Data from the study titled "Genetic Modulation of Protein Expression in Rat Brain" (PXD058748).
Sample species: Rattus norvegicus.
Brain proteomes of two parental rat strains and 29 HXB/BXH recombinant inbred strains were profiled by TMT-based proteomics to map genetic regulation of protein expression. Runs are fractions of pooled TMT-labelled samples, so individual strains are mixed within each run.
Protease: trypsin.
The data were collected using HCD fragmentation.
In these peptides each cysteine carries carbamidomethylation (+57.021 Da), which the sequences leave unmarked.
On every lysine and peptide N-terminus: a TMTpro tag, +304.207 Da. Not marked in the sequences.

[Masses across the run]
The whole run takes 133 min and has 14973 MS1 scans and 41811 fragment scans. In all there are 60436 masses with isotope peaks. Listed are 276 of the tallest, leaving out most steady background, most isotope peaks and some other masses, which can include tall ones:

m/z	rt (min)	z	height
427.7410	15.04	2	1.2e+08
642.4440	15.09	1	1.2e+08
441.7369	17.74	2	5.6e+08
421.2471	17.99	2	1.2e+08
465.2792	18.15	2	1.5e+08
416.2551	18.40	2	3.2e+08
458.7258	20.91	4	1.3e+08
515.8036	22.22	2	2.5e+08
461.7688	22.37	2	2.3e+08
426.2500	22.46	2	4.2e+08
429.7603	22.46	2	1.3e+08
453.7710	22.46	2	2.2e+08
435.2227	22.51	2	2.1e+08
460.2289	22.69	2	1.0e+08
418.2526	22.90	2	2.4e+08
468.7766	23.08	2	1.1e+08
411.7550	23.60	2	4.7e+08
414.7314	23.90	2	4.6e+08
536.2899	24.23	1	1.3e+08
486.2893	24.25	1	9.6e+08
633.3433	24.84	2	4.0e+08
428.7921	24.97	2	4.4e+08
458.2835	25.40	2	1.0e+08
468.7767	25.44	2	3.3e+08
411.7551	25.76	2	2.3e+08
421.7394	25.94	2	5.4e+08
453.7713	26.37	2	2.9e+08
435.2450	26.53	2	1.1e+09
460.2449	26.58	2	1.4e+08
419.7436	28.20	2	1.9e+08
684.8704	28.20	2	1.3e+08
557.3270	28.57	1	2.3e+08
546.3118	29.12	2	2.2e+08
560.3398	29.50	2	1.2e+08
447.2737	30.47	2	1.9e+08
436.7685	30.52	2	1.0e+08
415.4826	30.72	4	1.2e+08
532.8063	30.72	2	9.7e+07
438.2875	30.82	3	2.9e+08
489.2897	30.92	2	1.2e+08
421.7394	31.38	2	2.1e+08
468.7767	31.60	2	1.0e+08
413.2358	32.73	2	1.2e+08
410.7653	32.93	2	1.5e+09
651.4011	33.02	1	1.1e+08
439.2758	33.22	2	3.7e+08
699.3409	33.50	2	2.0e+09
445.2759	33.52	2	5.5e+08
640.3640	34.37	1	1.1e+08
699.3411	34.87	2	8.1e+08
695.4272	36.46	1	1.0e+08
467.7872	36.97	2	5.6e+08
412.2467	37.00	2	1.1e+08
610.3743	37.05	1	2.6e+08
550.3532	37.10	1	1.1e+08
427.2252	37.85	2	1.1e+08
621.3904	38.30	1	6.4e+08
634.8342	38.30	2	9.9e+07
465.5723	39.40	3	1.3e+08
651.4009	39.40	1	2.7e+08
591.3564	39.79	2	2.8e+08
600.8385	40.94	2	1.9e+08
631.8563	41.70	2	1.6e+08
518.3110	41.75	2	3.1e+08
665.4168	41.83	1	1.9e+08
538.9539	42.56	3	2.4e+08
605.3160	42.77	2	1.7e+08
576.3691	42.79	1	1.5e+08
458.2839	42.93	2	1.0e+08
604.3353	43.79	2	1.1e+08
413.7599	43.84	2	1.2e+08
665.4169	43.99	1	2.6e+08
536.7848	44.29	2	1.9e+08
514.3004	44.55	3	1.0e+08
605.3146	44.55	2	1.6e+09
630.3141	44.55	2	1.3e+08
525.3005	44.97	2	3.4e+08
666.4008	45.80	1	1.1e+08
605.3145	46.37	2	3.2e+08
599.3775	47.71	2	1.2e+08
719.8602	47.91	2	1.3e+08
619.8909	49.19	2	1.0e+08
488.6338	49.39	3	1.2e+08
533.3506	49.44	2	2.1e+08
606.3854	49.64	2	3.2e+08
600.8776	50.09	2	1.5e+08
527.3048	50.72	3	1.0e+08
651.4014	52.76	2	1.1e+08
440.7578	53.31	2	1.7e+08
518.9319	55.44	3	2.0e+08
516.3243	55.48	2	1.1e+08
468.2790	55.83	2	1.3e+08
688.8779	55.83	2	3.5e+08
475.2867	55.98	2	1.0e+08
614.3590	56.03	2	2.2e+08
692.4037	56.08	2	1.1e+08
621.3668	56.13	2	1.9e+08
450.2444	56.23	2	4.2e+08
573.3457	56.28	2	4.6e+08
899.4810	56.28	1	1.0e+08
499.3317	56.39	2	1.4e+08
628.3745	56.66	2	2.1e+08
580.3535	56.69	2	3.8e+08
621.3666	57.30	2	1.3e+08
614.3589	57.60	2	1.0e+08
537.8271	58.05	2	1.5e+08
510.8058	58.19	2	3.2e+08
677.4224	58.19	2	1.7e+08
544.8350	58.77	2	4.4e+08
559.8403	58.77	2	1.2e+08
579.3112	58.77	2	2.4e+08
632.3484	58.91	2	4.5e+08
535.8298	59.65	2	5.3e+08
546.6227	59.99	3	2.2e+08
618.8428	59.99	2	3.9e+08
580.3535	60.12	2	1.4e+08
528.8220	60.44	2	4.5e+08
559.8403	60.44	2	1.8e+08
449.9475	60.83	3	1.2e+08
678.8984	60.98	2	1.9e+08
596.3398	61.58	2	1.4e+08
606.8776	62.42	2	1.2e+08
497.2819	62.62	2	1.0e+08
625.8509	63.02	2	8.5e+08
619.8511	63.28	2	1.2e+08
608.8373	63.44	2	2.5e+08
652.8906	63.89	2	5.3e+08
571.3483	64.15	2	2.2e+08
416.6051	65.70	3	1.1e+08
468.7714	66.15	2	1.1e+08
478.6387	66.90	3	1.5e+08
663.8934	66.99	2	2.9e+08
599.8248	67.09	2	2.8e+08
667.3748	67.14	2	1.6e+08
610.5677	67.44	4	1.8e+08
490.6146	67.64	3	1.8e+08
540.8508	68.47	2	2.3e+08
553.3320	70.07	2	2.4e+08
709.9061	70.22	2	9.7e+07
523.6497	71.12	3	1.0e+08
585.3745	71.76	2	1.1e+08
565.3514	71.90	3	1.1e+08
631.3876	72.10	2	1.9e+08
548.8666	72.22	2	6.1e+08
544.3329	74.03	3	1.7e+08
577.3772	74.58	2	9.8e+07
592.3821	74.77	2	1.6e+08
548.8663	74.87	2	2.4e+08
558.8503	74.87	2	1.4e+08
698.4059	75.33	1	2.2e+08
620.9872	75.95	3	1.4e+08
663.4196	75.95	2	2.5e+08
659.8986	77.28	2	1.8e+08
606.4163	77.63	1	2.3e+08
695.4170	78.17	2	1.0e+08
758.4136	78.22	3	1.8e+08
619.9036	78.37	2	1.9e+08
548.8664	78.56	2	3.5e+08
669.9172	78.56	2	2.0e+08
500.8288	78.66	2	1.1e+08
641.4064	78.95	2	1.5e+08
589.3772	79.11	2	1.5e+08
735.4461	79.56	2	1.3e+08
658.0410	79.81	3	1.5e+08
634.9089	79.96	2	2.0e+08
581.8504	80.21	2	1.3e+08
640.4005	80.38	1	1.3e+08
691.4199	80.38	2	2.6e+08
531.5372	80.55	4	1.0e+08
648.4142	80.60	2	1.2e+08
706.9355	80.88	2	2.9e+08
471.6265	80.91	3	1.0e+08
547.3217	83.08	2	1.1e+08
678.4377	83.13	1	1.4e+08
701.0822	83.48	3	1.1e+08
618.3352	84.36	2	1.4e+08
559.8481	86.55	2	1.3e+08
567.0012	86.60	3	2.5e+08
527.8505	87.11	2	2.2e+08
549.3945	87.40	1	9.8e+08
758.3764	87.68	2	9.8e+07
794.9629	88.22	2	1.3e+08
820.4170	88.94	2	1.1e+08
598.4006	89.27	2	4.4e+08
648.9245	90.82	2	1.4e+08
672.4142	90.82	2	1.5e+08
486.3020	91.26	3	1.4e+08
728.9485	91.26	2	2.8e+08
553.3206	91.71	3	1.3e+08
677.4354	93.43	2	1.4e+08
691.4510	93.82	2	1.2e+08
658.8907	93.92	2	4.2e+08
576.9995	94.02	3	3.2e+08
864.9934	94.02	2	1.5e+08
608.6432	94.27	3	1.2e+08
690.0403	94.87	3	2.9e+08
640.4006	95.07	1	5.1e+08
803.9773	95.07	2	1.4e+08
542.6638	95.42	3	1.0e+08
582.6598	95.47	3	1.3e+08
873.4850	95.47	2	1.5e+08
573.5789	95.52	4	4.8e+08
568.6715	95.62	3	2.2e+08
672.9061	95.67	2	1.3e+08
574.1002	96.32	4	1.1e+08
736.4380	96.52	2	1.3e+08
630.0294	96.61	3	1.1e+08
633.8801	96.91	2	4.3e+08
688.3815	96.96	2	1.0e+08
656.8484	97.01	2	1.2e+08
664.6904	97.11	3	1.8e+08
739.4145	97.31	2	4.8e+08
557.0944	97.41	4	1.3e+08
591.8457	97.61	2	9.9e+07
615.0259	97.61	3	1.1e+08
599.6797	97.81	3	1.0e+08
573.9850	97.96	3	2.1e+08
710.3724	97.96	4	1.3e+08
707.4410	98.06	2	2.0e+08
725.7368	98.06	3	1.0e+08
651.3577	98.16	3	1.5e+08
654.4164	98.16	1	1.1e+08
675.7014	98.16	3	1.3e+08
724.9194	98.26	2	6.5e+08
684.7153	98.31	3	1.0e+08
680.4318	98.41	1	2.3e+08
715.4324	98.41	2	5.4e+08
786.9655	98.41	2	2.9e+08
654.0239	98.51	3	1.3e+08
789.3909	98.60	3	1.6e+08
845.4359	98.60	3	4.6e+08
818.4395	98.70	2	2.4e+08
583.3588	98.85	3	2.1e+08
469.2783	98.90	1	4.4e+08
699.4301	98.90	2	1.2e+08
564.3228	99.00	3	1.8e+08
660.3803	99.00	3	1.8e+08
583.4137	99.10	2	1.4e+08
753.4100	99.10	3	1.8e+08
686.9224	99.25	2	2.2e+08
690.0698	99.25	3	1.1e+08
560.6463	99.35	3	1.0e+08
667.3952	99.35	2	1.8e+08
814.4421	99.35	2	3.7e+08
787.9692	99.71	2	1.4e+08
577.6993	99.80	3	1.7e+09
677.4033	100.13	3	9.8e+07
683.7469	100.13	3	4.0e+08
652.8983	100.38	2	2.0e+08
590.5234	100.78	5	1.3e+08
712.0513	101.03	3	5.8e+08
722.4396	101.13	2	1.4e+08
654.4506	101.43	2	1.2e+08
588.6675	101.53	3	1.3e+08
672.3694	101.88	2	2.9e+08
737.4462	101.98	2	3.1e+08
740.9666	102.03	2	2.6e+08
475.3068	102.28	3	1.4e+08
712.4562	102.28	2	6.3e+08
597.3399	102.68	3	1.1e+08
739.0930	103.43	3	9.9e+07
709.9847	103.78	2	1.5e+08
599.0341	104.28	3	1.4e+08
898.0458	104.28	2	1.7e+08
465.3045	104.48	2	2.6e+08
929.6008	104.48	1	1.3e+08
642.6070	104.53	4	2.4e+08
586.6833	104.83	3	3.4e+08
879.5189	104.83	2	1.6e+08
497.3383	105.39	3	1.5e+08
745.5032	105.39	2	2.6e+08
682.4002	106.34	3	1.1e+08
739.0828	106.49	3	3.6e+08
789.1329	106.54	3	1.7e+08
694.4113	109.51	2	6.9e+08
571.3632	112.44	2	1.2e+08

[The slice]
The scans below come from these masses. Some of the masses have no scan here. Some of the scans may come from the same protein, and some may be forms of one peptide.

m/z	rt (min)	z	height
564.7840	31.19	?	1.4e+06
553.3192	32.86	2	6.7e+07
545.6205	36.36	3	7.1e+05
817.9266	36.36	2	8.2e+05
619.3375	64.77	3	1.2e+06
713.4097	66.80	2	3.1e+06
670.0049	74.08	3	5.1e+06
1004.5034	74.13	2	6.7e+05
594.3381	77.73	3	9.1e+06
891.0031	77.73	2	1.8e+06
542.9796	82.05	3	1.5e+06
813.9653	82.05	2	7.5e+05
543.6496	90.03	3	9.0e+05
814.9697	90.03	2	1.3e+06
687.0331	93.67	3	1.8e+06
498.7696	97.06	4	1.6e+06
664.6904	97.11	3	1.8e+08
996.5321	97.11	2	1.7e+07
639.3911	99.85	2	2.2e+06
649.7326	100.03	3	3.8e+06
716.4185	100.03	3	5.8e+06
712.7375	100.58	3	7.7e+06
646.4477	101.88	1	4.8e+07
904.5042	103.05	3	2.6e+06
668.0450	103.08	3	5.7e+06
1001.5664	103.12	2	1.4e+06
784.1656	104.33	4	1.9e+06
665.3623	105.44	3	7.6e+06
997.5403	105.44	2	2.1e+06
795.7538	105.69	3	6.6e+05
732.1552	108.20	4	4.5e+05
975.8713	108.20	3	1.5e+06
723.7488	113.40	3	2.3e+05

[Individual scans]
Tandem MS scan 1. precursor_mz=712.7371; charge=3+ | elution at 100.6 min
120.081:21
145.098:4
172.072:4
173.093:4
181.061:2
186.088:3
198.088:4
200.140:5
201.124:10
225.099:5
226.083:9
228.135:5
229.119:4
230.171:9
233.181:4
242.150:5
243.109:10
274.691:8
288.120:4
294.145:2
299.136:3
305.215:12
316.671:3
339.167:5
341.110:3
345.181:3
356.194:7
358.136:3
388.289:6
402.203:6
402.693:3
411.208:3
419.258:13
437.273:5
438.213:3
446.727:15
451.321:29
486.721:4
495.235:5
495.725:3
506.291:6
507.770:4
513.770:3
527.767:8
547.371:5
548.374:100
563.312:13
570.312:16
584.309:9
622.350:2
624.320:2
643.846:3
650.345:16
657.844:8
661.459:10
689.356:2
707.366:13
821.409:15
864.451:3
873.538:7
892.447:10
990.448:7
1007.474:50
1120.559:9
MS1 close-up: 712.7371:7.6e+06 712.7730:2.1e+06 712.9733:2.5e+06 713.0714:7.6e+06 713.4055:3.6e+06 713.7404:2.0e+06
What each peak is:
- 451.32: y1
- 548.37: y2
- 274.69: y2 2+
- 661.46: y3
- 419.26: b1
- 506.29: b2
- 563.31: b3
- 650.35: b4
- 707.37: b5
- 821.41: b6
- 892.45: b7
- 1007.47: b8
- 1120.56: b9
- 689.36: b5-H2O
- 990.45: b8-NH3
- 622.35: a4
- 864.45: a7
- 172.07: int(GN)
- 186.09: int(NA)
- 200.14: int(NL-CO)
- 201.12: int(DL-CO)
- 228.14: int(NL)
- 229.12: int(DL)
- 242.15: int(LQ)
- 243.11: int(QN)
- 356.19: int(LQN)
- 358.14: int(GNAD)
- 305.22: cleaved tag
Putative IDs:
* NSGSGNADLQNLLPK (99%)
From: Triple functional domain protein (Trio, F1M0Z1)

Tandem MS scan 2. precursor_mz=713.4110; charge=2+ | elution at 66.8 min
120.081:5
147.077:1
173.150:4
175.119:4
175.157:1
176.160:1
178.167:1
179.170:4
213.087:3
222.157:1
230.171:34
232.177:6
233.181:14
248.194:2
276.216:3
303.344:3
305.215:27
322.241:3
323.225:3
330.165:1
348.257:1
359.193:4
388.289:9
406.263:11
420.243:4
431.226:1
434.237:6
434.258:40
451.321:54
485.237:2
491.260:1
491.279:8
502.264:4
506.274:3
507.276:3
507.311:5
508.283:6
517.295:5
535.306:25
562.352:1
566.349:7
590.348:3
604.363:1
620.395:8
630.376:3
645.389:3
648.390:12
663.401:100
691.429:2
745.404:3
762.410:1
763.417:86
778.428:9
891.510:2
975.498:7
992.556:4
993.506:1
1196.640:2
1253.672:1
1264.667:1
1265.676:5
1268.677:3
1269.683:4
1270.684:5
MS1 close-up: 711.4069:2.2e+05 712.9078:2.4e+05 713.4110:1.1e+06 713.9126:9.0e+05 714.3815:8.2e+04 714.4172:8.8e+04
What each peak is:
- 451.32: y1
- 566.35: y2
- 663.40: y3
- 778.43: y4
- 891.51: y5
- 992.56: y6
- 434.26: b1
- 535.31: b2
- 648.39: b3
- 763.42: b4
- 975.50: b6
- 645.39: y3-H2O
- 517.30: b2-H2O
- 630.38: b3-H2O
- 745.40: b4-H2O
- 406.26: a1
- 507.31: a2
- 620.40: a3
- 213.09: int(DP)
- 330.17: int(TLD)
- 305.22: cleaved tag
Putative IDs:
* ETLDPDK (99%)
From: Zinc finger protein 346 (Zfp346, A0A0G2K7Z1)

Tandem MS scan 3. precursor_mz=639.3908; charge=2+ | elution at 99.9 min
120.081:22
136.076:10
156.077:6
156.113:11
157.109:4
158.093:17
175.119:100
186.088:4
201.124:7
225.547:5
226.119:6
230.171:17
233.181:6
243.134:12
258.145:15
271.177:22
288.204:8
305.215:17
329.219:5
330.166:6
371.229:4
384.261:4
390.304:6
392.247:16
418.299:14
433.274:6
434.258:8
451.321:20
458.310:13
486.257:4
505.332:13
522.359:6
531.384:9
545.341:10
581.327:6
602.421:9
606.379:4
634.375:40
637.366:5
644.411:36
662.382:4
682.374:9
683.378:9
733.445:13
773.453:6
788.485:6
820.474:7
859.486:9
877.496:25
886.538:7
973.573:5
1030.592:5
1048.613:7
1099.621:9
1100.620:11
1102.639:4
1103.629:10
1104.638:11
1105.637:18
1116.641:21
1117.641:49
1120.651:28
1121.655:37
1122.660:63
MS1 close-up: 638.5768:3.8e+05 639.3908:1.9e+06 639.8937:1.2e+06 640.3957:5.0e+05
What each peak is:
- 175.12: y1
- 288.20: y2
- 458.31: y4
- 545.34: y5
- 644.41: y6
- 773.45: y7
- 886.54: y8
- 392.25: b1
- 505.33: b2
- 634.38: b3
- 733.45: b4
- 820.47: b5
- 877.50: b6
- 157.11: y1-H2O
- 158.09: y1-NH3
- 271.18: y2-NH3
- 384.26: y3-NH3
- 859.49: b6-H2O
- 606.38: a3
- 258.15: int(SGL)
- 371.23: int(SGLL)
- 305.22: cleaved tag
Putative IDs:
* SLEVSGLLR (99%)
From: Peroxisomal membrane protein 2 (Pxmp2, Q07066)

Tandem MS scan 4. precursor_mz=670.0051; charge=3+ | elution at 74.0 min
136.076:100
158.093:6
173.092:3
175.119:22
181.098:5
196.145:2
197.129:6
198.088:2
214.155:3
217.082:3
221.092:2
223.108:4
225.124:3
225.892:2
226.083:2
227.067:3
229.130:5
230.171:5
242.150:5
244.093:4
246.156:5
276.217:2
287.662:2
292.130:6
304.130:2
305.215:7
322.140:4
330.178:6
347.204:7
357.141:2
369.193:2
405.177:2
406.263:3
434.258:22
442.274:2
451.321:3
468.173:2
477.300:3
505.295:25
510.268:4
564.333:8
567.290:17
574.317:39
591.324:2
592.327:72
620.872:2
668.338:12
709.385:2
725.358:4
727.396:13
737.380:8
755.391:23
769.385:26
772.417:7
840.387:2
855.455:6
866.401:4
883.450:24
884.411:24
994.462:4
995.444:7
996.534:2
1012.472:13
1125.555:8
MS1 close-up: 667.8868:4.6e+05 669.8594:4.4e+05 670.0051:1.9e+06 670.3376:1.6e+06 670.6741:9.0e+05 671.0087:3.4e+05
What each peak is:
- 175.12: y1
- 246.16: y2
- 347.20: y3
- 510.27: y4
- 567.29: y5
- 668.34: y6
- 769.39: y7
- 884.41: y8
- 1012.47: y9
- 1125.56: y10
- 434.26: b1
- 505.30: b2
- 592.33: b3
- 755.39: b4
- 883.45: b5
- 996.53: b6
- 158.09: y1-NH3
- 229.13: y2-NH3
- 330.18: y3-NH3
- 866.40: y8-H2O
- 994.46: y9-H2O
- 995.44: y9-NH3
- 574.32: b3-H2O
- 737.38: b4-H2O
- 406.26: a1
- 477.30: a2
- 564.33: a3
- 727.40: a4
- 855.46: a5
- 173.09: int(TA)
- 214.16: int(QL-CO)
- 217.08: int(DT)
- 221.09: int(GY)
- 242.15: int(QL)
- 244.09: int(QD)
- 292.13: int(YQ)
- 304.13: int(ASY-H2O)
- 322.14: int(ASY)
- 136.08: imm Y
- 305.22: cleaved tag
Putative IDs:
* EASYQLQDTTGYTAR (99%)
From: IQ motif and Sec7 domain ArfGEF 2 (Iqsec2, A0A8I6GKX8)

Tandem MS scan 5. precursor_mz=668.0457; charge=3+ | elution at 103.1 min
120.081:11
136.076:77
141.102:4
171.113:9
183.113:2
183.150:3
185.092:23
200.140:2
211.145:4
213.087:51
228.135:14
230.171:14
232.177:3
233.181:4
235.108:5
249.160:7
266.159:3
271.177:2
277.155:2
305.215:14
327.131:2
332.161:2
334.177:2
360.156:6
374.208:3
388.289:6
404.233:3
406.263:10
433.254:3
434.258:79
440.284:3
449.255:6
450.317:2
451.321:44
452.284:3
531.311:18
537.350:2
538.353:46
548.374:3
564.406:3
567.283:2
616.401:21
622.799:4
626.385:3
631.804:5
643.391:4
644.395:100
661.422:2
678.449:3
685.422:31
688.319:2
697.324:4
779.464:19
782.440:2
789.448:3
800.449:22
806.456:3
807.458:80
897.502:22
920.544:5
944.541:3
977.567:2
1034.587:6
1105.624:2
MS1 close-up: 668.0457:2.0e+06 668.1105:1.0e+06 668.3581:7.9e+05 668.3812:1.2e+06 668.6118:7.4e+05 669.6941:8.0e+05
What each peak is:
- 451.32: y1
- 538.35: y2
- 685.42: y3
- 800.45: y4
- 897.50: y5
- 449.26: y5 2+
- 434.26: b1
- 531.31: b2
- 644.40: b3
- 807.46: b4
- 920.54: b5
- 977.57: b6
- 1034.59: b7
- 1105.62: b8
- 782.44: y4-H2O
- 626.39: b3-H2O
- 789.45: b4-H2O
- 406.26: a1
- 616.40: a3
- 779.46: a4
- 171.11: int(IG)
- 183.15: int(PL-CO)
- 185.09: int(PD-CO)
- 211.15: int(PL)
- 213.09: int(PD)
- 228.14: int(IGG)
- 235.11: int(FS)
- 249.16: int(LY-CO)
- 277.16: int(LY)
- 334.18: int(YIG)
- 360.16: int(PDF)
- 374.21: int(PLY)
- 120.08: imm F
- 136.08: imm Y
- 305.22: cleaved tag
Putative IDs:
* EPLYIGGAPDFSK (99%)
From: Agrin (Agrn, F1LPF2)

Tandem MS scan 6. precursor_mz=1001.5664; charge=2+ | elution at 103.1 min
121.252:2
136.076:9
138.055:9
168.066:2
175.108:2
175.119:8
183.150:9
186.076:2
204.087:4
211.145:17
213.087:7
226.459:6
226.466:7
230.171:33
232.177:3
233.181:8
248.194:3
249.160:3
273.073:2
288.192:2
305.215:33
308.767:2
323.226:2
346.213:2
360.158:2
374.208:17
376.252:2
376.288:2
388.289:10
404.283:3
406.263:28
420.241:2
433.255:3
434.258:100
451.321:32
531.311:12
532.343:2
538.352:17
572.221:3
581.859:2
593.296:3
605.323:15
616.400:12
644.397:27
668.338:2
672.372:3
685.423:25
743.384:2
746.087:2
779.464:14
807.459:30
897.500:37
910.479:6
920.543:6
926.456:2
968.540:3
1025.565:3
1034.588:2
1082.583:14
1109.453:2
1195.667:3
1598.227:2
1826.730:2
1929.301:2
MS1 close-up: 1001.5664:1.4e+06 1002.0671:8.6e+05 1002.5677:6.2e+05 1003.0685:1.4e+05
The same neutral mass as scan 5, in a different charge state and at about the same time. Recurring here: that scan's b3, b4, b5, b7, y1, y2, y3 and y5.
What each peak is:
- 451.32: y1
- 538.35: y2
- 685.42: y3
- 897.50: y5
- 968.54: y6
- 1025.57: y7
- 1082.58: y8
- 1195.67: y9
- 434.26: b1
- 531.31: b2
- 644.40: b3
- 807.46: b4
- 920.54: b5
- 1034.59: b7
- 406.26: a1
- 616.40: a3
- 779.46: a4
- 183.15: int(PL-CO)
- 211.15: int(PL)
- 213.09: int(PD)
- 360.16: int(PDF)
- 374.21: int(PLY)
- 136.08: imm Y
- 305.22: cleaved tag
Putative IDs:
* EPLYIGGAPDFSK (99%)
From: Agrin (Agrn, F1LPF2)

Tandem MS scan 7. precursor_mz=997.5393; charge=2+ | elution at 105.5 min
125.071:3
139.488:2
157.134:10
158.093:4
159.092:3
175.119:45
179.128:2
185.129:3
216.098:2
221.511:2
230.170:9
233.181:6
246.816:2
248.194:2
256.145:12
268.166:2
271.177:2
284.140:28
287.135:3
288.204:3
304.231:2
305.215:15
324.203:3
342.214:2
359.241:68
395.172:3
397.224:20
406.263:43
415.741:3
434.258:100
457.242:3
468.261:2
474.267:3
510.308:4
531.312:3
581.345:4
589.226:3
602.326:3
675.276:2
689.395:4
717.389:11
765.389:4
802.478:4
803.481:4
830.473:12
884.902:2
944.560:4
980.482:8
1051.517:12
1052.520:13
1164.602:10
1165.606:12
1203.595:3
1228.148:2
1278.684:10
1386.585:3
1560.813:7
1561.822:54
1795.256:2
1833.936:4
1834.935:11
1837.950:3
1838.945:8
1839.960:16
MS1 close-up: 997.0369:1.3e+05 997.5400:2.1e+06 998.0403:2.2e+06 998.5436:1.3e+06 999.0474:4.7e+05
What each peak is:
- 175.12: y1
- 288.20: y2
- 359.24: y3
- 474.27: y4
- 602.33: y5
- 765.39: y6
- 980.48: y8
- 1051.52: y9
- 1164.60: y10
- 1560.81: y13
- 434.26: b1
- 531.31: b2
- 717.39: b3
- 830.47: b4
- 158.09: y1-NH3
- 271.18: y2-NH3
- 342.21: y3-NH3
- 457.24: y4-NH3
- 406.26: a1
- 689.40: a3
- 802.48: a4
- 157.13: int(LA-CO)
- 185.13: int(LA)
- 216.10: int(SQ)
- 256.15: int(PW-CO)
- 284.14: int(PW)
- 287.14: int(ASQ)
- 397.22: int(PWL)
- 510.31: int(PWLL)
- 581.35: int(PWLLA)
- 159.09: imm W
- 305.22: cleaved tag
- 1052.52: y9 isotope
- 1165.61: y10 isotope
Putative IDs:
* EPWLLASQYQDAIR (99%)
From: Glucosidase II alpha subunit (Ganab, D3ZAN3)

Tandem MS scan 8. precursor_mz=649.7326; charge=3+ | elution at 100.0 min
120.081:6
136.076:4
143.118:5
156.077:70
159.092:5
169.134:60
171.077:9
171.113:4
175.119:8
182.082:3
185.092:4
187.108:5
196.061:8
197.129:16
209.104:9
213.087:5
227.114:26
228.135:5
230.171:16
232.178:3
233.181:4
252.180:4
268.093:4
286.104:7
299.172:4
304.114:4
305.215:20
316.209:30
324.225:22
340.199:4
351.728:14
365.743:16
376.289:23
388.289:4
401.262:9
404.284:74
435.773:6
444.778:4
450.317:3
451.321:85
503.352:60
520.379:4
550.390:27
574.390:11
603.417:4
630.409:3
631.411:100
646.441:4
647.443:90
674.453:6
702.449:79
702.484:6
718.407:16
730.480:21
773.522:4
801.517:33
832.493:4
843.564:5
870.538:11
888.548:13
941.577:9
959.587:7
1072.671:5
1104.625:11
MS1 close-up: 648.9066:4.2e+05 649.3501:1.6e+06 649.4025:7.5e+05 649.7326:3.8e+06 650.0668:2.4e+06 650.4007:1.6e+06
What each peak is:
- 451.32: y1
- 550.39: y2
- 647.44: y3
- 324.23: y3 2+
- 843.56: y5
- 404.28: b1
- 503.35: b2
- 631.41: b3
- 702.45: b4
- 801.52: b5
- 888.55: b6
- 1104.63: b8
- 870.54: b6-H2O
- 376.29: a1
- 603.42: a3
- 674.45: a4
- 773.52: a5
- 143.12: int(AV-CO)
- 169.13: int(PV-CO)
- 171.11: int(AV)
- 185.09: int(DP-CO)
- 187.11: int(VS)
- 197.13: int(PV)
- 213.09: int(DP)
- 228.14: int(VQ)
- 286.10: int(STD-H2O)
- 299.17: int(VQA)
- 304.11: int(STD)
- 305.22: cleaved tag
Putative IDs:
* VVQAVSTDPVPVK (99%)
From: Follistatin-like 5 (Fstl5, A0A096MK67)

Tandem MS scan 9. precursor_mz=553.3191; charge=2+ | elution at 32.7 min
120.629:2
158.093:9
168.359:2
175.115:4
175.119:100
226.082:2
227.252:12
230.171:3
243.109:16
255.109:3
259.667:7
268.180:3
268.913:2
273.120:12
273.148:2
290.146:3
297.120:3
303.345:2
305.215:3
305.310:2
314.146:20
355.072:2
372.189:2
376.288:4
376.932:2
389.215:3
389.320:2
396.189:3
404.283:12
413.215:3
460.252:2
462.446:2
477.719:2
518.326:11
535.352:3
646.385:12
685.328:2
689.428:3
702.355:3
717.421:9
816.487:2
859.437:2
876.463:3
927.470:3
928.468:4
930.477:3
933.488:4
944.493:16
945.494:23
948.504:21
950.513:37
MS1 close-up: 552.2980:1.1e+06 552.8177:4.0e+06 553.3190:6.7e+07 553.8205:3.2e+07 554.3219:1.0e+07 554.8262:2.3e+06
What each peak is:
- 175.12: y1
- 290.15: y2
- 389.22: y3
- 460.25: y4
- 702.36: y6
- 404.28: b1
- 518.33: b2
- 646.39: b3
- 717.42: b4
- 816.49: b5
- 158.09: y1-NH3
- 273.12: y2-NH3
- 372.19: y3-NH3
- 685.33: y6-NH3
- 376.29: a1
- 689.43: a4
- 243.11: int(NQ)
- 314.15: int(NQA)
- 413.22: int(NQAV)
- 305.22: cleaved tag
Putative IDs:
* VNQAVDR (98%)
From: Synaptic vesicle glycoprotein 2C (Sv2c, Q9Z2I6)

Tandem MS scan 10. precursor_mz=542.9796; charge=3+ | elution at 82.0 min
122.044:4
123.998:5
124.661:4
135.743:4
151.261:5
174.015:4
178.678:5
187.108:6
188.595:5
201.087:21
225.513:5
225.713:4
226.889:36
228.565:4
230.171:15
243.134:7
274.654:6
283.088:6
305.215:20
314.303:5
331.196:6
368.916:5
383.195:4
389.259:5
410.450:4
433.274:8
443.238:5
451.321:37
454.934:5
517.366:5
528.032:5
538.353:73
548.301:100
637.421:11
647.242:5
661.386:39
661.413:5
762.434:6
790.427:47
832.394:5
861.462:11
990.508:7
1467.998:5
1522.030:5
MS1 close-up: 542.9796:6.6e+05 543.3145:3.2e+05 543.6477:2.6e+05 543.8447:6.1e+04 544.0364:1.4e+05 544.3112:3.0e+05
What each peak is:
- 451.32: y1
- 538.35: y2
- 637.42: y3
- 433.27: b1
- 548.30: b2
- 661.39: b3
- 790.43: b4
- 861.46: b5
- 990.51: b6
- 762.43: a4
- 187.11: int(VS)
- 201.09: int(EA)
- 243.13: int(LE)
- 305.22: cleaved tag
Putative IDs:
* QDLEAEVSK (99%)
From: Protein diaphanous homolog 1 (Diaph1, F1M775)

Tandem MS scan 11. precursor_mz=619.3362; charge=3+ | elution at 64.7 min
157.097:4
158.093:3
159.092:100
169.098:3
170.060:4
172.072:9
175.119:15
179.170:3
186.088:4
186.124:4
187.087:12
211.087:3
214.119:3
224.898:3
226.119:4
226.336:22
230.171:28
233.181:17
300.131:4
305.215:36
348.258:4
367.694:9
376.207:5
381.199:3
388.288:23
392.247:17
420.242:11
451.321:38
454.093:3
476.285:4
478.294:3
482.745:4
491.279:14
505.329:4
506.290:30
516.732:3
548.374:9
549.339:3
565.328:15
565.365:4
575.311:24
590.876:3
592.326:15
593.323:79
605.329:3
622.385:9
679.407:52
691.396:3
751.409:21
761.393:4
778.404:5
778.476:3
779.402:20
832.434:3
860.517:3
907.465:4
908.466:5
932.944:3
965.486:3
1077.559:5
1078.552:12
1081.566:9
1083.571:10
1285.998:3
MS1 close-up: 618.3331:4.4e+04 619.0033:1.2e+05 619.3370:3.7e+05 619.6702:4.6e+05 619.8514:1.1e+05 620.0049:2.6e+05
What each peak is:
- 451.32: y1
- 565.37: y2
- 622.39: y3
- 679.41: y4
- 778.48: y5
- 392.25: b1
- 506.29: b2
- 593.32: b3
- 779.40: b4
- 907.47: b5
- 575.31: b3-H2O
- 761.39: b4-H2O
- 478.29: a2
- 565.33: a3
- 751.41: a4
- 157.10: int(VG)
- 158.09: int(QG-CO)
- 172.07: int(GN)
- 186.09: int(QG)
- 186.12: int(NV-CO)
- 214.12: int(NV)
- 300.13: int(QGN)
- 159.09: imm W
- 305.22: cleaved tag
- 908.47: b5 isotope
Putative IDs:
* SNSWQGNVGGNK (99%)
From: ADAM metallopeptidase domain 22 (Adam22, A0A8I5Y6E8)

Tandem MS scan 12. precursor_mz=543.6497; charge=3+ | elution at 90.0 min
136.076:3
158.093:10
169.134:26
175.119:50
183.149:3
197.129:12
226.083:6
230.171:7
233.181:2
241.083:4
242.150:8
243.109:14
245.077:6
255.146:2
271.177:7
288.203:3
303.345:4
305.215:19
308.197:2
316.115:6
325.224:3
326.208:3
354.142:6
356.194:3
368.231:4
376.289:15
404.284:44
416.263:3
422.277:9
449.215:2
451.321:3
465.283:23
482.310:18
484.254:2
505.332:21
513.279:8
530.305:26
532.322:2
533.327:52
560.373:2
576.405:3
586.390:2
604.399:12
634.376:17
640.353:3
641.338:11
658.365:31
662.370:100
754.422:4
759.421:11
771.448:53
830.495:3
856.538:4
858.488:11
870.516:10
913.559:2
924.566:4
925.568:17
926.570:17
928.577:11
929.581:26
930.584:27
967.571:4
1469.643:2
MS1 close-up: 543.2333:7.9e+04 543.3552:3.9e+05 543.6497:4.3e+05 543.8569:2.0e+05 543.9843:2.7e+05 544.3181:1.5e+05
What each peak is:
- 175.12: y1
- 288.20: y2
- 416.26: y3
- 530.31: y4
- 658.37: y5
- 771.45: y6
- 870.52: y7
- 967.57: y8
- 404.28: b1
- 533.33: b2
- 662.37: b3
- 759.42: b4
- 858.49: b5
- 158.09: y1-NH3
- 271.18: y2-NH3
- 513.28: y4-NH3
- 641.34: y5-NH3
- 754.42: y6-NH3
- 376.29: a1
- 505.33: a2
- 634.38: a3
- 830.50: a5
- 169.13: int(PV-CO)
- 197.13: int(PV)
- 242.15: int(LQ)
- 243.11: int(QN)
- 356.19: int(LQN)
- 484.25: int(LQNQ)
- 305.22: cleaved tag
Putative IDs:
* VEEPVLQNQIR (99%)
From: Arf-GAP with GTPase, ANK repeat and PH domain-containing protein 1 (Agap1, A0A0G2K847)

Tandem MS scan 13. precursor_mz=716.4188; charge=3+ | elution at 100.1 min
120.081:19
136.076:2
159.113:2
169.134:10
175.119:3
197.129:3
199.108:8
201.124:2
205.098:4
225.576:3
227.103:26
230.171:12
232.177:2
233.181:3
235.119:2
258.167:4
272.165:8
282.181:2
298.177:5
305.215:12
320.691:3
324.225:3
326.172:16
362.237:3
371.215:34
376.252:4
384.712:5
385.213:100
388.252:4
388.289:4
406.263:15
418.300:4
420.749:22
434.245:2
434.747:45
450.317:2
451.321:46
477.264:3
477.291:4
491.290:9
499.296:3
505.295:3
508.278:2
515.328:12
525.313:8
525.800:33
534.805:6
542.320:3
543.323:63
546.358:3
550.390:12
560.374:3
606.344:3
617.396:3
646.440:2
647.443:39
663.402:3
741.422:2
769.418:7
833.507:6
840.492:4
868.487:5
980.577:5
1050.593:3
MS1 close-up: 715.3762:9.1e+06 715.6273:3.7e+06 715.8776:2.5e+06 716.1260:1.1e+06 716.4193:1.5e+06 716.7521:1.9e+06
What each peak is:
- 451.32: y1
- 550.39: y2
- 647.44: y3
- 324.23: y3 2+
- 833.51: y5
- 980.58: y6
- 406.26: b1
- 543.32: b2
- 272.17: b2 2+
- 320.69: b3 2+
- 769.42: b4
- 385.21: b4 2+
- 868.49: b5
- 434.75: b5 2+
- 491.29: b6 2+
- 534.81: b7 2+
- 525.31: b2-H2O
- 1050.59: b7-H2O
- 525.80: b7-H2O 2+
- 515.33: a2
- 741.42: a4
- 840.49: a5
- 169.13: int(PV-CO)
- 197.13: int(PV)
- 199.11: int(PE-CO)
- 201.12: int(IS)
- 205.10: int(FG)
- 227.10: int(PE)
- 235.12: int(HP)
- 326.17: int(PEV)
- 120.08: imm F
- 305.22: cleaved tag
Putative IDs:
* THPEVISVFGEPVK (99%)
From: Mitochondrial import inner membrane translocase subunit Tim21 (Timm21, Q5U2X7)

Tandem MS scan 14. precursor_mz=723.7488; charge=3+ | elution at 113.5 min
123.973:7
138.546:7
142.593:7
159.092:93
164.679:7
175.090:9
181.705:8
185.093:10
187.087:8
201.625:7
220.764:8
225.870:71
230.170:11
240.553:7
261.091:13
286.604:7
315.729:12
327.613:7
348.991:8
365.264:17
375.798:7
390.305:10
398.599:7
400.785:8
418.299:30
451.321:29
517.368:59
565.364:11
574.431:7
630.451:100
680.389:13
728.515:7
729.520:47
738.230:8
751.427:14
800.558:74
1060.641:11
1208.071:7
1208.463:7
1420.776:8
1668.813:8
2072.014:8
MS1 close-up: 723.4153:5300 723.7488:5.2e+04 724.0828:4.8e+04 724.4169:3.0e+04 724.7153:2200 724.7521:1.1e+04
What each peak is:
- 451.32: y1
- 565.36: y2
- 680.39: y3
- 751.43: y4
- 418.30: b1
- 517.37: b2
- 630.45: b3
- 729.52: b4
- 800.56: b5
- 1060.64: b7
- 390.31: a1
- 261.09: int(ME)
- 159.09: imm W
Putative IDs:
* IVLVAMETWAADNK (99%)
From: ADAM metallopeptidase domain 22 (Adam22, A0A8I5Y6E8)

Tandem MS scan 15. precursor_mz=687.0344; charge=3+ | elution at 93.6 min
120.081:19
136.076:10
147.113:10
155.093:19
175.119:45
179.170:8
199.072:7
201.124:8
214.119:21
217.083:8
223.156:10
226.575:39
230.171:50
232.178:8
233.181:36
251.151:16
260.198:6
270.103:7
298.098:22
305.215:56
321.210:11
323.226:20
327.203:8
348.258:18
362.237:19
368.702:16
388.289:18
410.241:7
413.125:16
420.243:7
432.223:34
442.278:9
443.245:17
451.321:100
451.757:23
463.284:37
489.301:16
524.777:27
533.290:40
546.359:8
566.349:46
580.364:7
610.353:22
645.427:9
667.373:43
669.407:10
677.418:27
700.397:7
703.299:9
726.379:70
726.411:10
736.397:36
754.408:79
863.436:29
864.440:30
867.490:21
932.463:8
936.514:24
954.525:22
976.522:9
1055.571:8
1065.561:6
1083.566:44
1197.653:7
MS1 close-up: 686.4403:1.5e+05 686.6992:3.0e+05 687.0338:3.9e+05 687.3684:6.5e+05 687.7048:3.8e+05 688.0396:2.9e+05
What each peak is:
- 451.32: y1
- 566.35: y2
- 726.38: y3
- 863.44: y4
- 432.22: y4 2+
- 976.52: y5
- 362.24: b1
- 463.28: b2
- 610.35: b3
- 667.37: b4
- 754.41: b5
- 867.49: b6
- 954.53: b7
- 1083.57: b8
- 736.40: b5-H2O
- 936.51: b7-H2O
- 1065.56: b8-H2O
- 726.41: a5
- 1055.57: a8
- 199.07: int(SE-H2O)
- 201.12: int(SL)
- 217.08: int(SE)
- 223.16: int(LH-CO)
- 251.15: int(LH)
- 270.10: int(HC-CO)
- 298.10: int(HC)
- 413.13: int(HCD)
- 120.08: imm F
- 305.22: cleaved tag
- 864.44: y4 isotope
Putative IDs:
* GTFGSLSELHCDK (99%)
From: a variant or close relative of Hemoglobin subunit beta-1 (Hbb, P02091)

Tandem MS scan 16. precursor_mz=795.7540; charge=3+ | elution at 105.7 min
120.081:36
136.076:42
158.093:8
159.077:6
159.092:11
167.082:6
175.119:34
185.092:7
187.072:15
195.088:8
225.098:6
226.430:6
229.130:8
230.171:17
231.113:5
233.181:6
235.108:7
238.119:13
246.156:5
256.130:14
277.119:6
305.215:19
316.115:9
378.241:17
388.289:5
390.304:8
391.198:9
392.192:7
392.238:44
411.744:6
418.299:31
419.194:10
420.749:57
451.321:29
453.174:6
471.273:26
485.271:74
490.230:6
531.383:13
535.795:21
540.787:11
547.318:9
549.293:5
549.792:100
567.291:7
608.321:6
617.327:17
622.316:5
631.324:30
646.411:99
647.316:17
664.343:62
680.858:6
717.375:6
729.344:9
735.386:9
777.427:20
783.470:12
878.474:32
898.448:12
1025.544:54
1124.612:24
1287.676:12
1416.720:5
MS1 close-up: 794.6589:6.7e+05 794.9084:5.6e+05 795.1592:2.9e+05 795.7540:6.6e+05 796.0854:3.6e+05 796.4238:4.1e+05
What each peak is:
- 175.12: y1
- 246.16: y2
- 567.29: y5
- 664.34: y6
- 777.43: y7
- 878.47: y8
- 1025.54: y9
- 1124.61: y10
- 1287.68: y11
- 1416.72: y12
- 418.30: b1
- 531.38: b2
- 646.41: b3
- 783.47: b4
- 392.24: b4 2+
- 420.75: b5 2+
- 485.27: b6 2+
- 549.79: b7 2+
- 631.32: b8 2+
- 680.86: b9 2+
- 158.09: y1-NH3
- 229.13: y2-NH3
- 392.19: y3-NH3
- 647.32: y6-NH3
- 411.74: b5-H2O 2+
- 540.79: b7-H2O 2+
- 622.32: b8-H2O 2+
- 390.30: a1
- 159.08: int(SA)
- 167.08: int(PS-H2O)
- 185.09: int(PS)
- 187.07: int(GE)
- 195.09: int(HG)
- 235.11: int(AY)
- 238.12: int(PSA-H2O)
- 256.13: int(PSA)
- 316.12: int(GEE)
- 419.19: int(PSAY)
- 453.17: int(HGEE)
- 490.23: int(PSAYA)
- 120.08: imm F
- 136.08: imm Y
- 305.22: cleaved tag
Putative IDs:
* LLDHGEEYVFTLPSAYAR (99%)
From: Oxysterol-binding protein (Osbpl10, F1LWM8)

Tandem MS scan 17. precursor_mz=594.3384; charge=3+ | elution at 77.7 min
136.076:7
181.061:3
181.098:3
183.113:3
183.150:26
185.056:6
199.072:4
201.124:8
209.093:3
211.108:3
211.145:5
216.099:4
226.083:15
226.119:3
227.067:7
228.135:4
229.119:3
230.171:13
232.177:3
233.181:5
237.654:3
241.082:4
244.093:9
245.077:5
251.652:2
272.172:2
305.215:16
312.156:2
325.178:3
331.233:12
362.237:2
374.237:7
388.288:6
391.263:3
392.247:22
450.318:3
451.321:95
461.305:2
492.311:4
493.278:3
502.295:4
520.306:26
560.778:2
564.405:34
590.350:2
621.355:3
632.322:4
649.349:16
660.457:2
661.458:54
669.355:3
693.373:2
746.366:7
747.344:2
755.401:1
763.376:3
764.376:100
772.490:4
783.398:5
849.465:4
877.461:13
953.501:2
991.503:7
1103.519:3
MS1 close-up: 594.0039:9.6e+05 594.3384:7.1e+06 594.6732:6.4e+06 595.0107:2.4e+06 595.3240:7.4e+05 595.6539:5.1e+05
What each peak is:
- 451.32: y1
- 564.41: y2
- 661.46: y3
- 331.23: y3 2+
- 392.25: b1
- 520.31: b2
- 649.35: b3
- 764.38: b4
- 877.46: b5
- 991.50: b6
- 772.49: y4-H2O
- 502.30: b2-H2O
- 632.32: b3-NH3
- 746.37: b4-H2O
- 747.34: b4-NH3
- 1103.52: b7-NH3
- 492.31: a2
- 621.36: a3
- 849.47: a5
- 183.15: int(PI-CO)
- 201.12: int(DL-CO)
- 211.15: int(PI)
- 216.10: int(NE-CO)
- 226.08: int(NE-H2O)
- 227.07: int(ED-H2O)
- 228.14: int(LN)
- 229.12: int(DL)
- 244.09: int(NE)
- 245.08: int(ED)
- 305.22: cleaved tag
Putative IDs:
* SQEDLNEPIK (99%)
From: Cytoplasmic linker associated protein 1 (Clasp1, F1LNQ9)

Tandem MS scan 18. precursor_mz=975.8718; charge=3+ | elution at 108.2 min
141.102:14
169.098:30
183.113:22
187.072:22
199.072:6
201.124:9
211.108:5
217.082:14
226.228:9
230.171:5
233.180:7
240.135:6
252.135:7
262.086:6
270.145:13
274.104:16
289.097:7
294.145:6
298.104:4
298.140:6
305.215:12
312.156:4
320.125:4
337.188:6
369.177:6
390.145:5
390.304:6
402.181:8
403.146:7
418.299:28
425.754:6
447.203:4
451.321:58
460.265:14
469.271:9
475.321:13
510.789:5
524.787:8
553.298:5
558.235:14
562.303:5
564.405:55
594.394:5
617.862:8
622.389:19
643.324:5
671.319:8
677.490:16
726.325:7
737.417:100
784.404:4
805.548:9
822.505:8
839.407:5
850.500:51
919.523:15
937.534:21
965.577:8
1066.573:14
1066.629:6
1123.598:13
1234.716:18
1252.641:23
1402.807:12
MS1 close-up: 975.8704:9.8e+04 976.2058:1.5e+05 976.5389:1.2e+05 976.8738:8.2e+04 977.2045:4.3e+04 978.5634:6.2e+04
What each peak is:
- 451.32: y1
- 564.41: y2
- 677.49: y3
- 805.55: y4
- 965.58: y5
- 1066.63: y6
- 1234.72: y8
- 617.86: y8 2+
- 1402.81: y10
- 418.30: b1
- 475.32: b2
- 622.39: b3
- 737.42: b4
- 850.50: b5
- 937.53: b6
- 1066.57: b7
- 1123.60: b8
- 1252.64: b9
- 919.52: b6-H2O
- 390.30: a1
- 594.39: a3
- 822.51: a5
- 141.10: int(AP-CO)
- 169.10: int(AP)
- 183.11: int(IS-H2O)
- 187.07: int(EG)
- 199.07: int(SE-H2O)
- 201.12: int(IS)
- 217.08: int(SE)
- 240.14: int(APA)
- 252.14: int(TAP-H2O)
- 262.09: int(TC)
- 270.15: int(TAP)
- 274.10: int(SEG)
- 289.10: int(CQ)
- 320.13: int(GFD)
- 337.19: int(APAP)
- 390.15: int(TCQ)
- 402.18: int(CQI)
- 403.15: int(SEGE)
- 558.24: int(PATCQ)
- 671.32: int(PATCQI)
- 305.22: cleaved tag
Putative IDs:
* LGFDISEGEVTAPAPATCQILK (99%)
From: Phospholysine phosphohistidine inorganic pyrophosphate phosphatase (Lhpp, Q5I0D5)

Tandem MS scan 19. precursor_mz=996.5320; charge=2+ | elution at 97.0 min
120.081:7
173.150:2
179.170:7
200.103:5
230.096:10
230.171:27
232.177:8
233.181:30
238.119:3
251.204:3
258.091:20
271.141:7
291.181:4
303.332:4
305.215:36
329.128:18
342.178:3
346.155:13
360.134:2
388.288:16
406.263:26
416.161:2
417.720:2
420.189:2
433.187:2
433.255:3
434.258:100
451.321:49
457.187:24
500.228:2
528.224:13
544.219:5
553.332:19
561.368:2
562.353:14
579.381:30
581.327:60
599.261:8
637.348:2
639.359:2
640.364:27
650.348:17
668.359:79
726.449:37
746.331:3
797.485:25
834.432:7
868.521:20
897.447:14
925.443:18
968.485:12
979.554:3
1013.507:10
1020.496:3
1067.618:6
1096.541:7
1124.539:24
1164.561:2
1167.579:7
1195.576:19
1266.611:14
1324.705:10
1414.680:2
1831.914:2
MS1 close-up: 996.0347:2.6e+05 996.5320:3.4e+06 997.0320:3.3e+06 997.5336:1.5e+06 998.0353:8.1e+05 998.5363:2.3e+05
What each peak is:
- 451.32: y1
- 579.38: y2
- 726.45: y3
- 797.49: y4
- 868.52: y5
- 1067.62: y7
- 1324.71: y9
- 434.26: b1
- 581.33: b2
- 668.36: b3
- 925.44: b5
- 1124.54: b7
- 1195.58: b8
- 1266.61: b9
- 561.37: y2-H2O
- 562.35: y2-NH3
- 979.55: y6-NH3
- 650.35: b3-H2O
- 406.26: a1
- 553.33: a2
- 640.36: a3
- 897.45: a5
- 1096.54: a7
- 1167.58: a8
- 200.10: int(AQ)
- 230.10: int(PC-CO)
- 258.09: int(PC)
- 271.14: int(AQA)
- 329.13: int(PCA)
- 342.18: int(AQAA)
- 360.13: int(CAQ)
- 416.16: int(SPCA)
- 457.19: int(PCAQ)
- 528.22: int(PCAQA)
- 599.26: int(PCAQAA)
- 120.08: imm F
- 305.22: cleaved tag
Putative IDs:
* EFSPCAQAAFQK (99%)
From: a variant or close relative of Hemoglobin subunit beta-1 (Hbb, P02091)

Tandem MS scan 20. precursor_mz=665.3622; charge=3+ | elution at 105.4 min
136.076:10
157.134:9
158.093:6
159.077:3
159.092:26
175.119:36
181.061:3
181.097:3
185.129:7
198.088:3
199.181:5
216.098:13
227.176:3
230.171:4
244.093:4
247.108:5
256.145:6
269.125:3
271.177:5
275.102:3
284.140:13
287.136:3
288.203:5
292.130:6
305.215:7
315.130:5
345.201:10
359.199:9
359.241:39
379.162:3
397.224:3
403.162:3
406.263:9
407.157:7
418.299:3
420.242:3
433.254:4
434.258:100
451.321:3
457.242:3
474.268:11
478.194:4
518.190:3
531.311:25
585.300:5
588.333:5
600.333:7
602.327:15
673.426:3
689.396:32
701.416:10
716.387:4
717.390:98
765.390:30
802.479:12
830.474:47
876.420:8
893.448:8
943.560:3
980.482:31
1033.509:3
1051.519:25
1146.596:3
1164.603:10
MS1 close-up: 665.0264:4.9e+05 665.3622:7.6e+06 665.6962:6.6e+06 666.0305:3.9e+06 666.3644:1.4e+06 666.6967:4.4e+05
The same neutral mass as scan 7, in a different charge state and at about the same time. Recurring here: that scan's y2, y3, y4, y5, y6, y8, y9 and y10.
What each peak is:
- 175.12: y1
- 288.20: y2
- 359.24: y3
- 474.27: y4
- 602.33: y5
- 765.39: y6
- 893.45: y7
- 980.48: y8
- 1051.52: y9
- 1164.60: y10
- 434.26: b1
- 531.31: b2
- 717.39: b3
- 830.47: b4
- 943.56: b5
- 158.09: y1-NH3
- 271.18: y2-NH3
- 457.24: y4-NH3
- 585.30: y5-NH3
- 876.42: y7-NH3
- 1033.51: y9-H2O
- 1146.60: y10-H2O
- 406.26: a1
- 689.40: a3
- 802.48: a4
- 157.13: int(LA-CO)
- 159.08: int(AS)
- 185.13: int(LA)
- 198.09: int(SQ-H2O)
- 199.18: int(LL-CO)
- 216.10: int(SQ)
- 227.18: int(LL)
- 244.09: int(QD)
- 256.15: int(PW-CO)
- 269.13: int(ASQ-H2O)
- 284.14: int(PW)
- 287.14: int(ASQ)
- 292.13: int(QY)
- 315.13: int(QDA)
- 379.16: int(SQY)
- 397.22: int(PWL)
- 407.16: int(YQD)
- 478.19: int(YQDA)
- 136.08: imm Y
- 159.09: imm W
- 305.22: cleaved tag
Putative IDs:
* EPWLLASQYQDAIR (99%)
From: Glucosidase II alpha subunit (Ganab, D3ZAN3)

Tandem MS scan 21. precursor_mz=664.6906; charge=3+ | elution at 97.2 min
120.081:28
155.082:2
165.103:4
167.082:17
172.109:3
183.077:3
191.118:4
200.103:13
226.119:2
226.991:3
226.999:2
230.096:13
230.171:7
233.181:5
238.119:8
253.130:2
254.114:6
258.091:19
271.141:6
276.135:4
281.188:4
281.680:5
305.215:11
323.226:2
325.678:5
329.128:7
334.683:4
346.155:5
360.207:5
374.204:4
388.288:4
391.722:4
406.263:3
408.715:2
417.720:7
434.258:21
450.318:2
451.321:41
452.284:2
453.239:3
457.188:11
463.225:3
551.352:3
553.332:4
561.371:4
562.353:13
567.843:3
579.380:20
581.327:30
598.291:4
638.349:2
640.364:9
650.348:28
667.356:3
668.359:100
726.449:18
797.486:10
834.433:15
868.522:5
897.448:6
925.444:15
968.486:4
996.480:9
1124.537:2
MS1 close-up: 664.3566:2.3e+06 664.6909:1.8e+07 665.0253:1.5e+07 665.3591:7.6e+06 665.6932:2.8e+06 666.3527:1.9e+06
Same neutral mass as scan 19, at another charge and at about the same time. Recurring here: scan 19's b3, b5, b7, y1, y2, y3, y4 and y5.
What each peak is:
- 451.32: y1
- 579.38: y2
- 726.45: y3
- 797.49: y4
- 868.52: y5
- 434.26: b1
- 581.33: b2
- 668.36: b3
- 925.44: b5
- 996.48: b6
- 1124.54: b7
- 561.37: y2-H2O
- 562.35: y2-NH3
- 281.68: y2-NH3 2+
- 650.35: b3-H2O
- 406.26: a1
- 553.33: a2
- 640.36: a3
- 897.45: a5
- 968.49: a6
- 172.11: int(AQ-CO)
- 200.10: int(AQ)
- 230.10: int(PC-CO)
- 258.09: int(PC)
- 271.14: int(AQA)
- 276.14: int(FQ)
- 329.13: int(PCA)
- 457.19: int(PCAQ)
- 120.08: imm F
- 305.22: cleaved tag
Putative IDs:
* EFSPCAQAAFQK (99%)
From: a variant or close relative of Hemoglobin subunit beta-1 (Hbb, P02091)

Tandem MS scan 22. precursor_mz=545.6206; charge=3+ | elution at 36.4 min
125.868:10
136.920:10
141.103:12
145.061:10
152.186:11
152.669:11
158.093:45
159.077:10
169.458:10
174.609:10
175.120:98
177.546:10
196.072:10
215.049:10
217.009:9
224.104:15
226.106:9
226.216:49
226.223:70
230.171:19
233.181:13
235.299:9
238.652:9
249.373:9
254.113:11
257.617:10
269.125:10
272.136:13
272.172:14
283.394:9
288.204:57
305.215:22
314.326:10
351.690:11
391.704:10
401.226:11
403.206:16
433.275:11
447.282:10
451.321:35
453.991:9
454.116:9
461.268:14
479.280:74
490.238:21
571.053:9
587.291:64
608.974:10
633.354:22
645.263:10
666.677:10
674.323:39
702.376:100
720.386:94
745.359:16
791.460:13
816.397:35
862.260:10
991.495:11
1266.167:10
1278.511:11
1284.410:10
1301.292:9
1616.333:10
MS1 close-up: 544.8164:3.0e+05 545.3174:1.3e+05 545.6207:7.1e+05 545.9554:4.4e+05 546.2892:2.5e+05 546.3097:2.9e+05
What each peak is:
- 175.12: y1
- 403.21: y5
- 490.24: y6
- 587.29: y7
- 674.32: y8
- 745.36: y9
- 816.40: y10
- 479.28: b2
- 633.35: b4
- 720.39: b5
- 158.09: y1-NH3
- 272.14: y3-NH3
- 461.27: b2-H2O
- 702.38: b5-H2O
- 145.06: int(GS)
- 159.08: int(AS)
- 305.22: cleaved tag
Putative IDs:
* SSPGSVAASPSGGGGR (99%)
From: Oxysterol-binding protein (Osbpl10, F1LWM8)

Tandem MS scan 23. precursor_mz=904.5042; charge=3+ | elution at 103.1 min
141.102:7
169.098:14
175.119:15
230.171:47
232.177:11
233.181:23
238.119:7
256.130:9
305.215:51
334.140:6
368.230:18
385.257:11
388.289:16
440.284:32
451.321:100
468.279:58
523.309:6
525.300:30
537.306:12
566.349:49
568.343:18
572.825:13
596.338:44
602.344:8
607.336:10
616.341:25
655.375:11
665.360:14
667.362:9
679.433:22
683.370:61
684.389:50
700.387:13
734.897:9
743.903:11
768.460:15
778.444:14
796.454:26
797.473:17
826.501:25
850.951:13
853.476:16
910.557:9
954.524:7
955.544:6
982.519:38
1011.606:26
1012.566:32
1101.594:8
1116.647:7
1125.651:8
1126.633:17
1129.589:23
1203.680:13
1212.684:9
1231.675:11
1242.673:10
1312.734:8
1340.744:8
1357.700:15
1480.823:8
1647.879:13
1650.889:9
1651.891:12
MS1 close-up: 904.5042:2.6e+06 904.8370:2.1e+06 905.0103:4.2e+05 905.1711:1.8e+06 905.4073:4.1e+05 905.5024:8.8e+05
What each peak is:
- 175.12: y1
- 385.26: y3
- 684.39: y6
- 797.47: y7
- 910.56: y8
- 1011.61: y9
- 1126.63: y10
- 1312.73: y12
- 1480.82: y14
- 537.31: b8 2+
- 572.83: b9 2+
- 1231.68: b10
- 616.34: b10 2+
- 700.39: b12 2+
- 743.90: b13 2+
- 850.95: b15 2+
- 368.23: y3-NH3
- 667.36: y6-NH3
- 607.34: b10-H2O 2+
- 734.90: b13-H2O 2+
- 1203.68: a10
- 238.12: int(ASP-H2O)
- 256.13: int(ASP)
- 305.22: cleaved tag
Putative IDs:
* ARPAAQSSASPASVDTLLPAMPLR (99%)
From: Centrosomal protein 170B (Cep170b, D4A1G8)

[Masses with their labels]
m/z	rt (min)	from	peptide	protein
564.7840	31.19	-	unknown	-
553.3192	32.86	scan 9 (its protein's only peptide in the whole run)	VNQAVDR	Sv2c (rests on one peptide)
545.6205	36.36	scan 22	SSPGSVAASPSGGGGR	Osbpl10
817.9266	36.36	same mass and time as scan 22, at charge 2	SSPGSVAASPSGGGGR	Osbpl10
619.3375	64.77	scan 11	SNSWQGNVGGNK	Adam22
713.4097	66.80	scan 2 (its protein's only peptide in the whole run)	ETLDPDK	Zfp346 (rests on one peptide)
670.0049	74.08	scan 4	EASYQLQDTTGYTAR	Iqsec2
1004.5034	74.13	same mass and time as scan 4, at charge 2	EASYQLQDTTGYTAR	Iqsec2
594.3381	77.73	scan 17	SQEDLNEPIK	Clasp1
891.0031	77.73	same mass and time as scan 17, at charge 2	SQEDLNEPIK	Clasp1
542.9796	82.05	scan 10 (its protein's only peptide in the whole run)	QDLEAEVSK	Diaph1 (rests on one peptide)
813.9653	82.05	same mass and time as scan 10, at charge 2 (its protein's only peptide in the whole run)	QDLEAEVSK	Diaph1 (rests on one peptide)
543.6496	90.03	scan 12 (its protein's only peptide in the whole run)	VEEPVLQNQIR	Agap1 (rests on one peptide)
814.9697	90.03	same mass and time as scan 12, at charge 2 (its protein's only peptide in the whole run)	VEEPVLQNQIR	Agap1 (rests on one peptide)
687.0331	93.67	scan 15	GTFGSLSELHCDK	a variant or close relative of Hbb
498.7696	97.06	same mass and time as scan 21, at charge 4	EFSPCAQAAFQK	a variant or close relative of Hbb
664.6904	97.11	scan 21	EFSPCAQAAFQK	a variant or close relative of Hbb
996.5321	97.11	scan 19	EFSPCAQAAFQK	a variant or close relative of Hbb
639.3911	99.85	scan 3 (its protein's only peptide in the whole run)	SLEVSGLLR	Pxmp2 (rests on one peptide)
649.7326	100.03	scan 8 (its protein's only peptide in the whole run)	VVQAVSTDPVPVK	Fstl5 (rests on one peptide)
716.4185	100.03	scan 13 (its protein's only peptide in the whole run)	THPEVISVFGEPVK	Timm21 (rests on one peptide)
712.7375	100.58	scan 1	NSGSGNADLQNLLPK	Trio
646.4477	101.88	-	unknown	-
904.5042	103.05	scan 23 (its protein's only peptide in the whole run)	ARPAAQSSASPASVDTLLPAMPLR	Cep170b (rests on one peptide)
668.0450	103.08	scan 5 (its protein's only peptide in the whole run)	EPLYIGGAPDFSK	Agrn (rests on one peptide)
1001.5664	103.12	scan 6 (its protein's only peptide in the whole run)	EPLYIGGAPDFSK	Agrn (rests on one peptide)
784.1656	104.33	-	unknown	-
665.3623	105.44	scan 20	EPWLLASQYQDAIR	Ganab
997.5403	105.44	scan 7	EPWLLASQYQDAIR	Ganab
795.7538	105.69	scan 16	LLDHGEEYVFTLPSAYAR	Osbpl10
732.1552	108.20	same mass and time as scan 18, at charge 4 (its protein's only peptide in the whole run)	LGFDISEGEVTAPAPATCQILK	Lhpp (rests on one peptide)
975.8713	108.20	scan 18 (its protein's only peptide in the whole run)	LGFDISEGEVTAPAPATCQILK	Lhpp (rests on one peptide)
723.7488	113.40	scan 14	IVLVAMETWAADNK	Adam22

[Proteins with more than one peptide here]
- Scans 11 and 14: 2 peptides of ADAM metallopeptidase domain 22 (Adam22, A0A8I5Y6E8). These scans cover residues 282-295 and 858-869 of its 967 residues.
- Scans 15, 19 and 21: 2 peptides of Hemoglobin subunit beta-1 (Hbb, P02091) or of its close relatives.
- Scans 16 and 22: 2 peptides of Oxysterol-binding protein (Osbpl10, F1LWM8). These scans cover residues 58-73 and 582-599 of its 766 residues.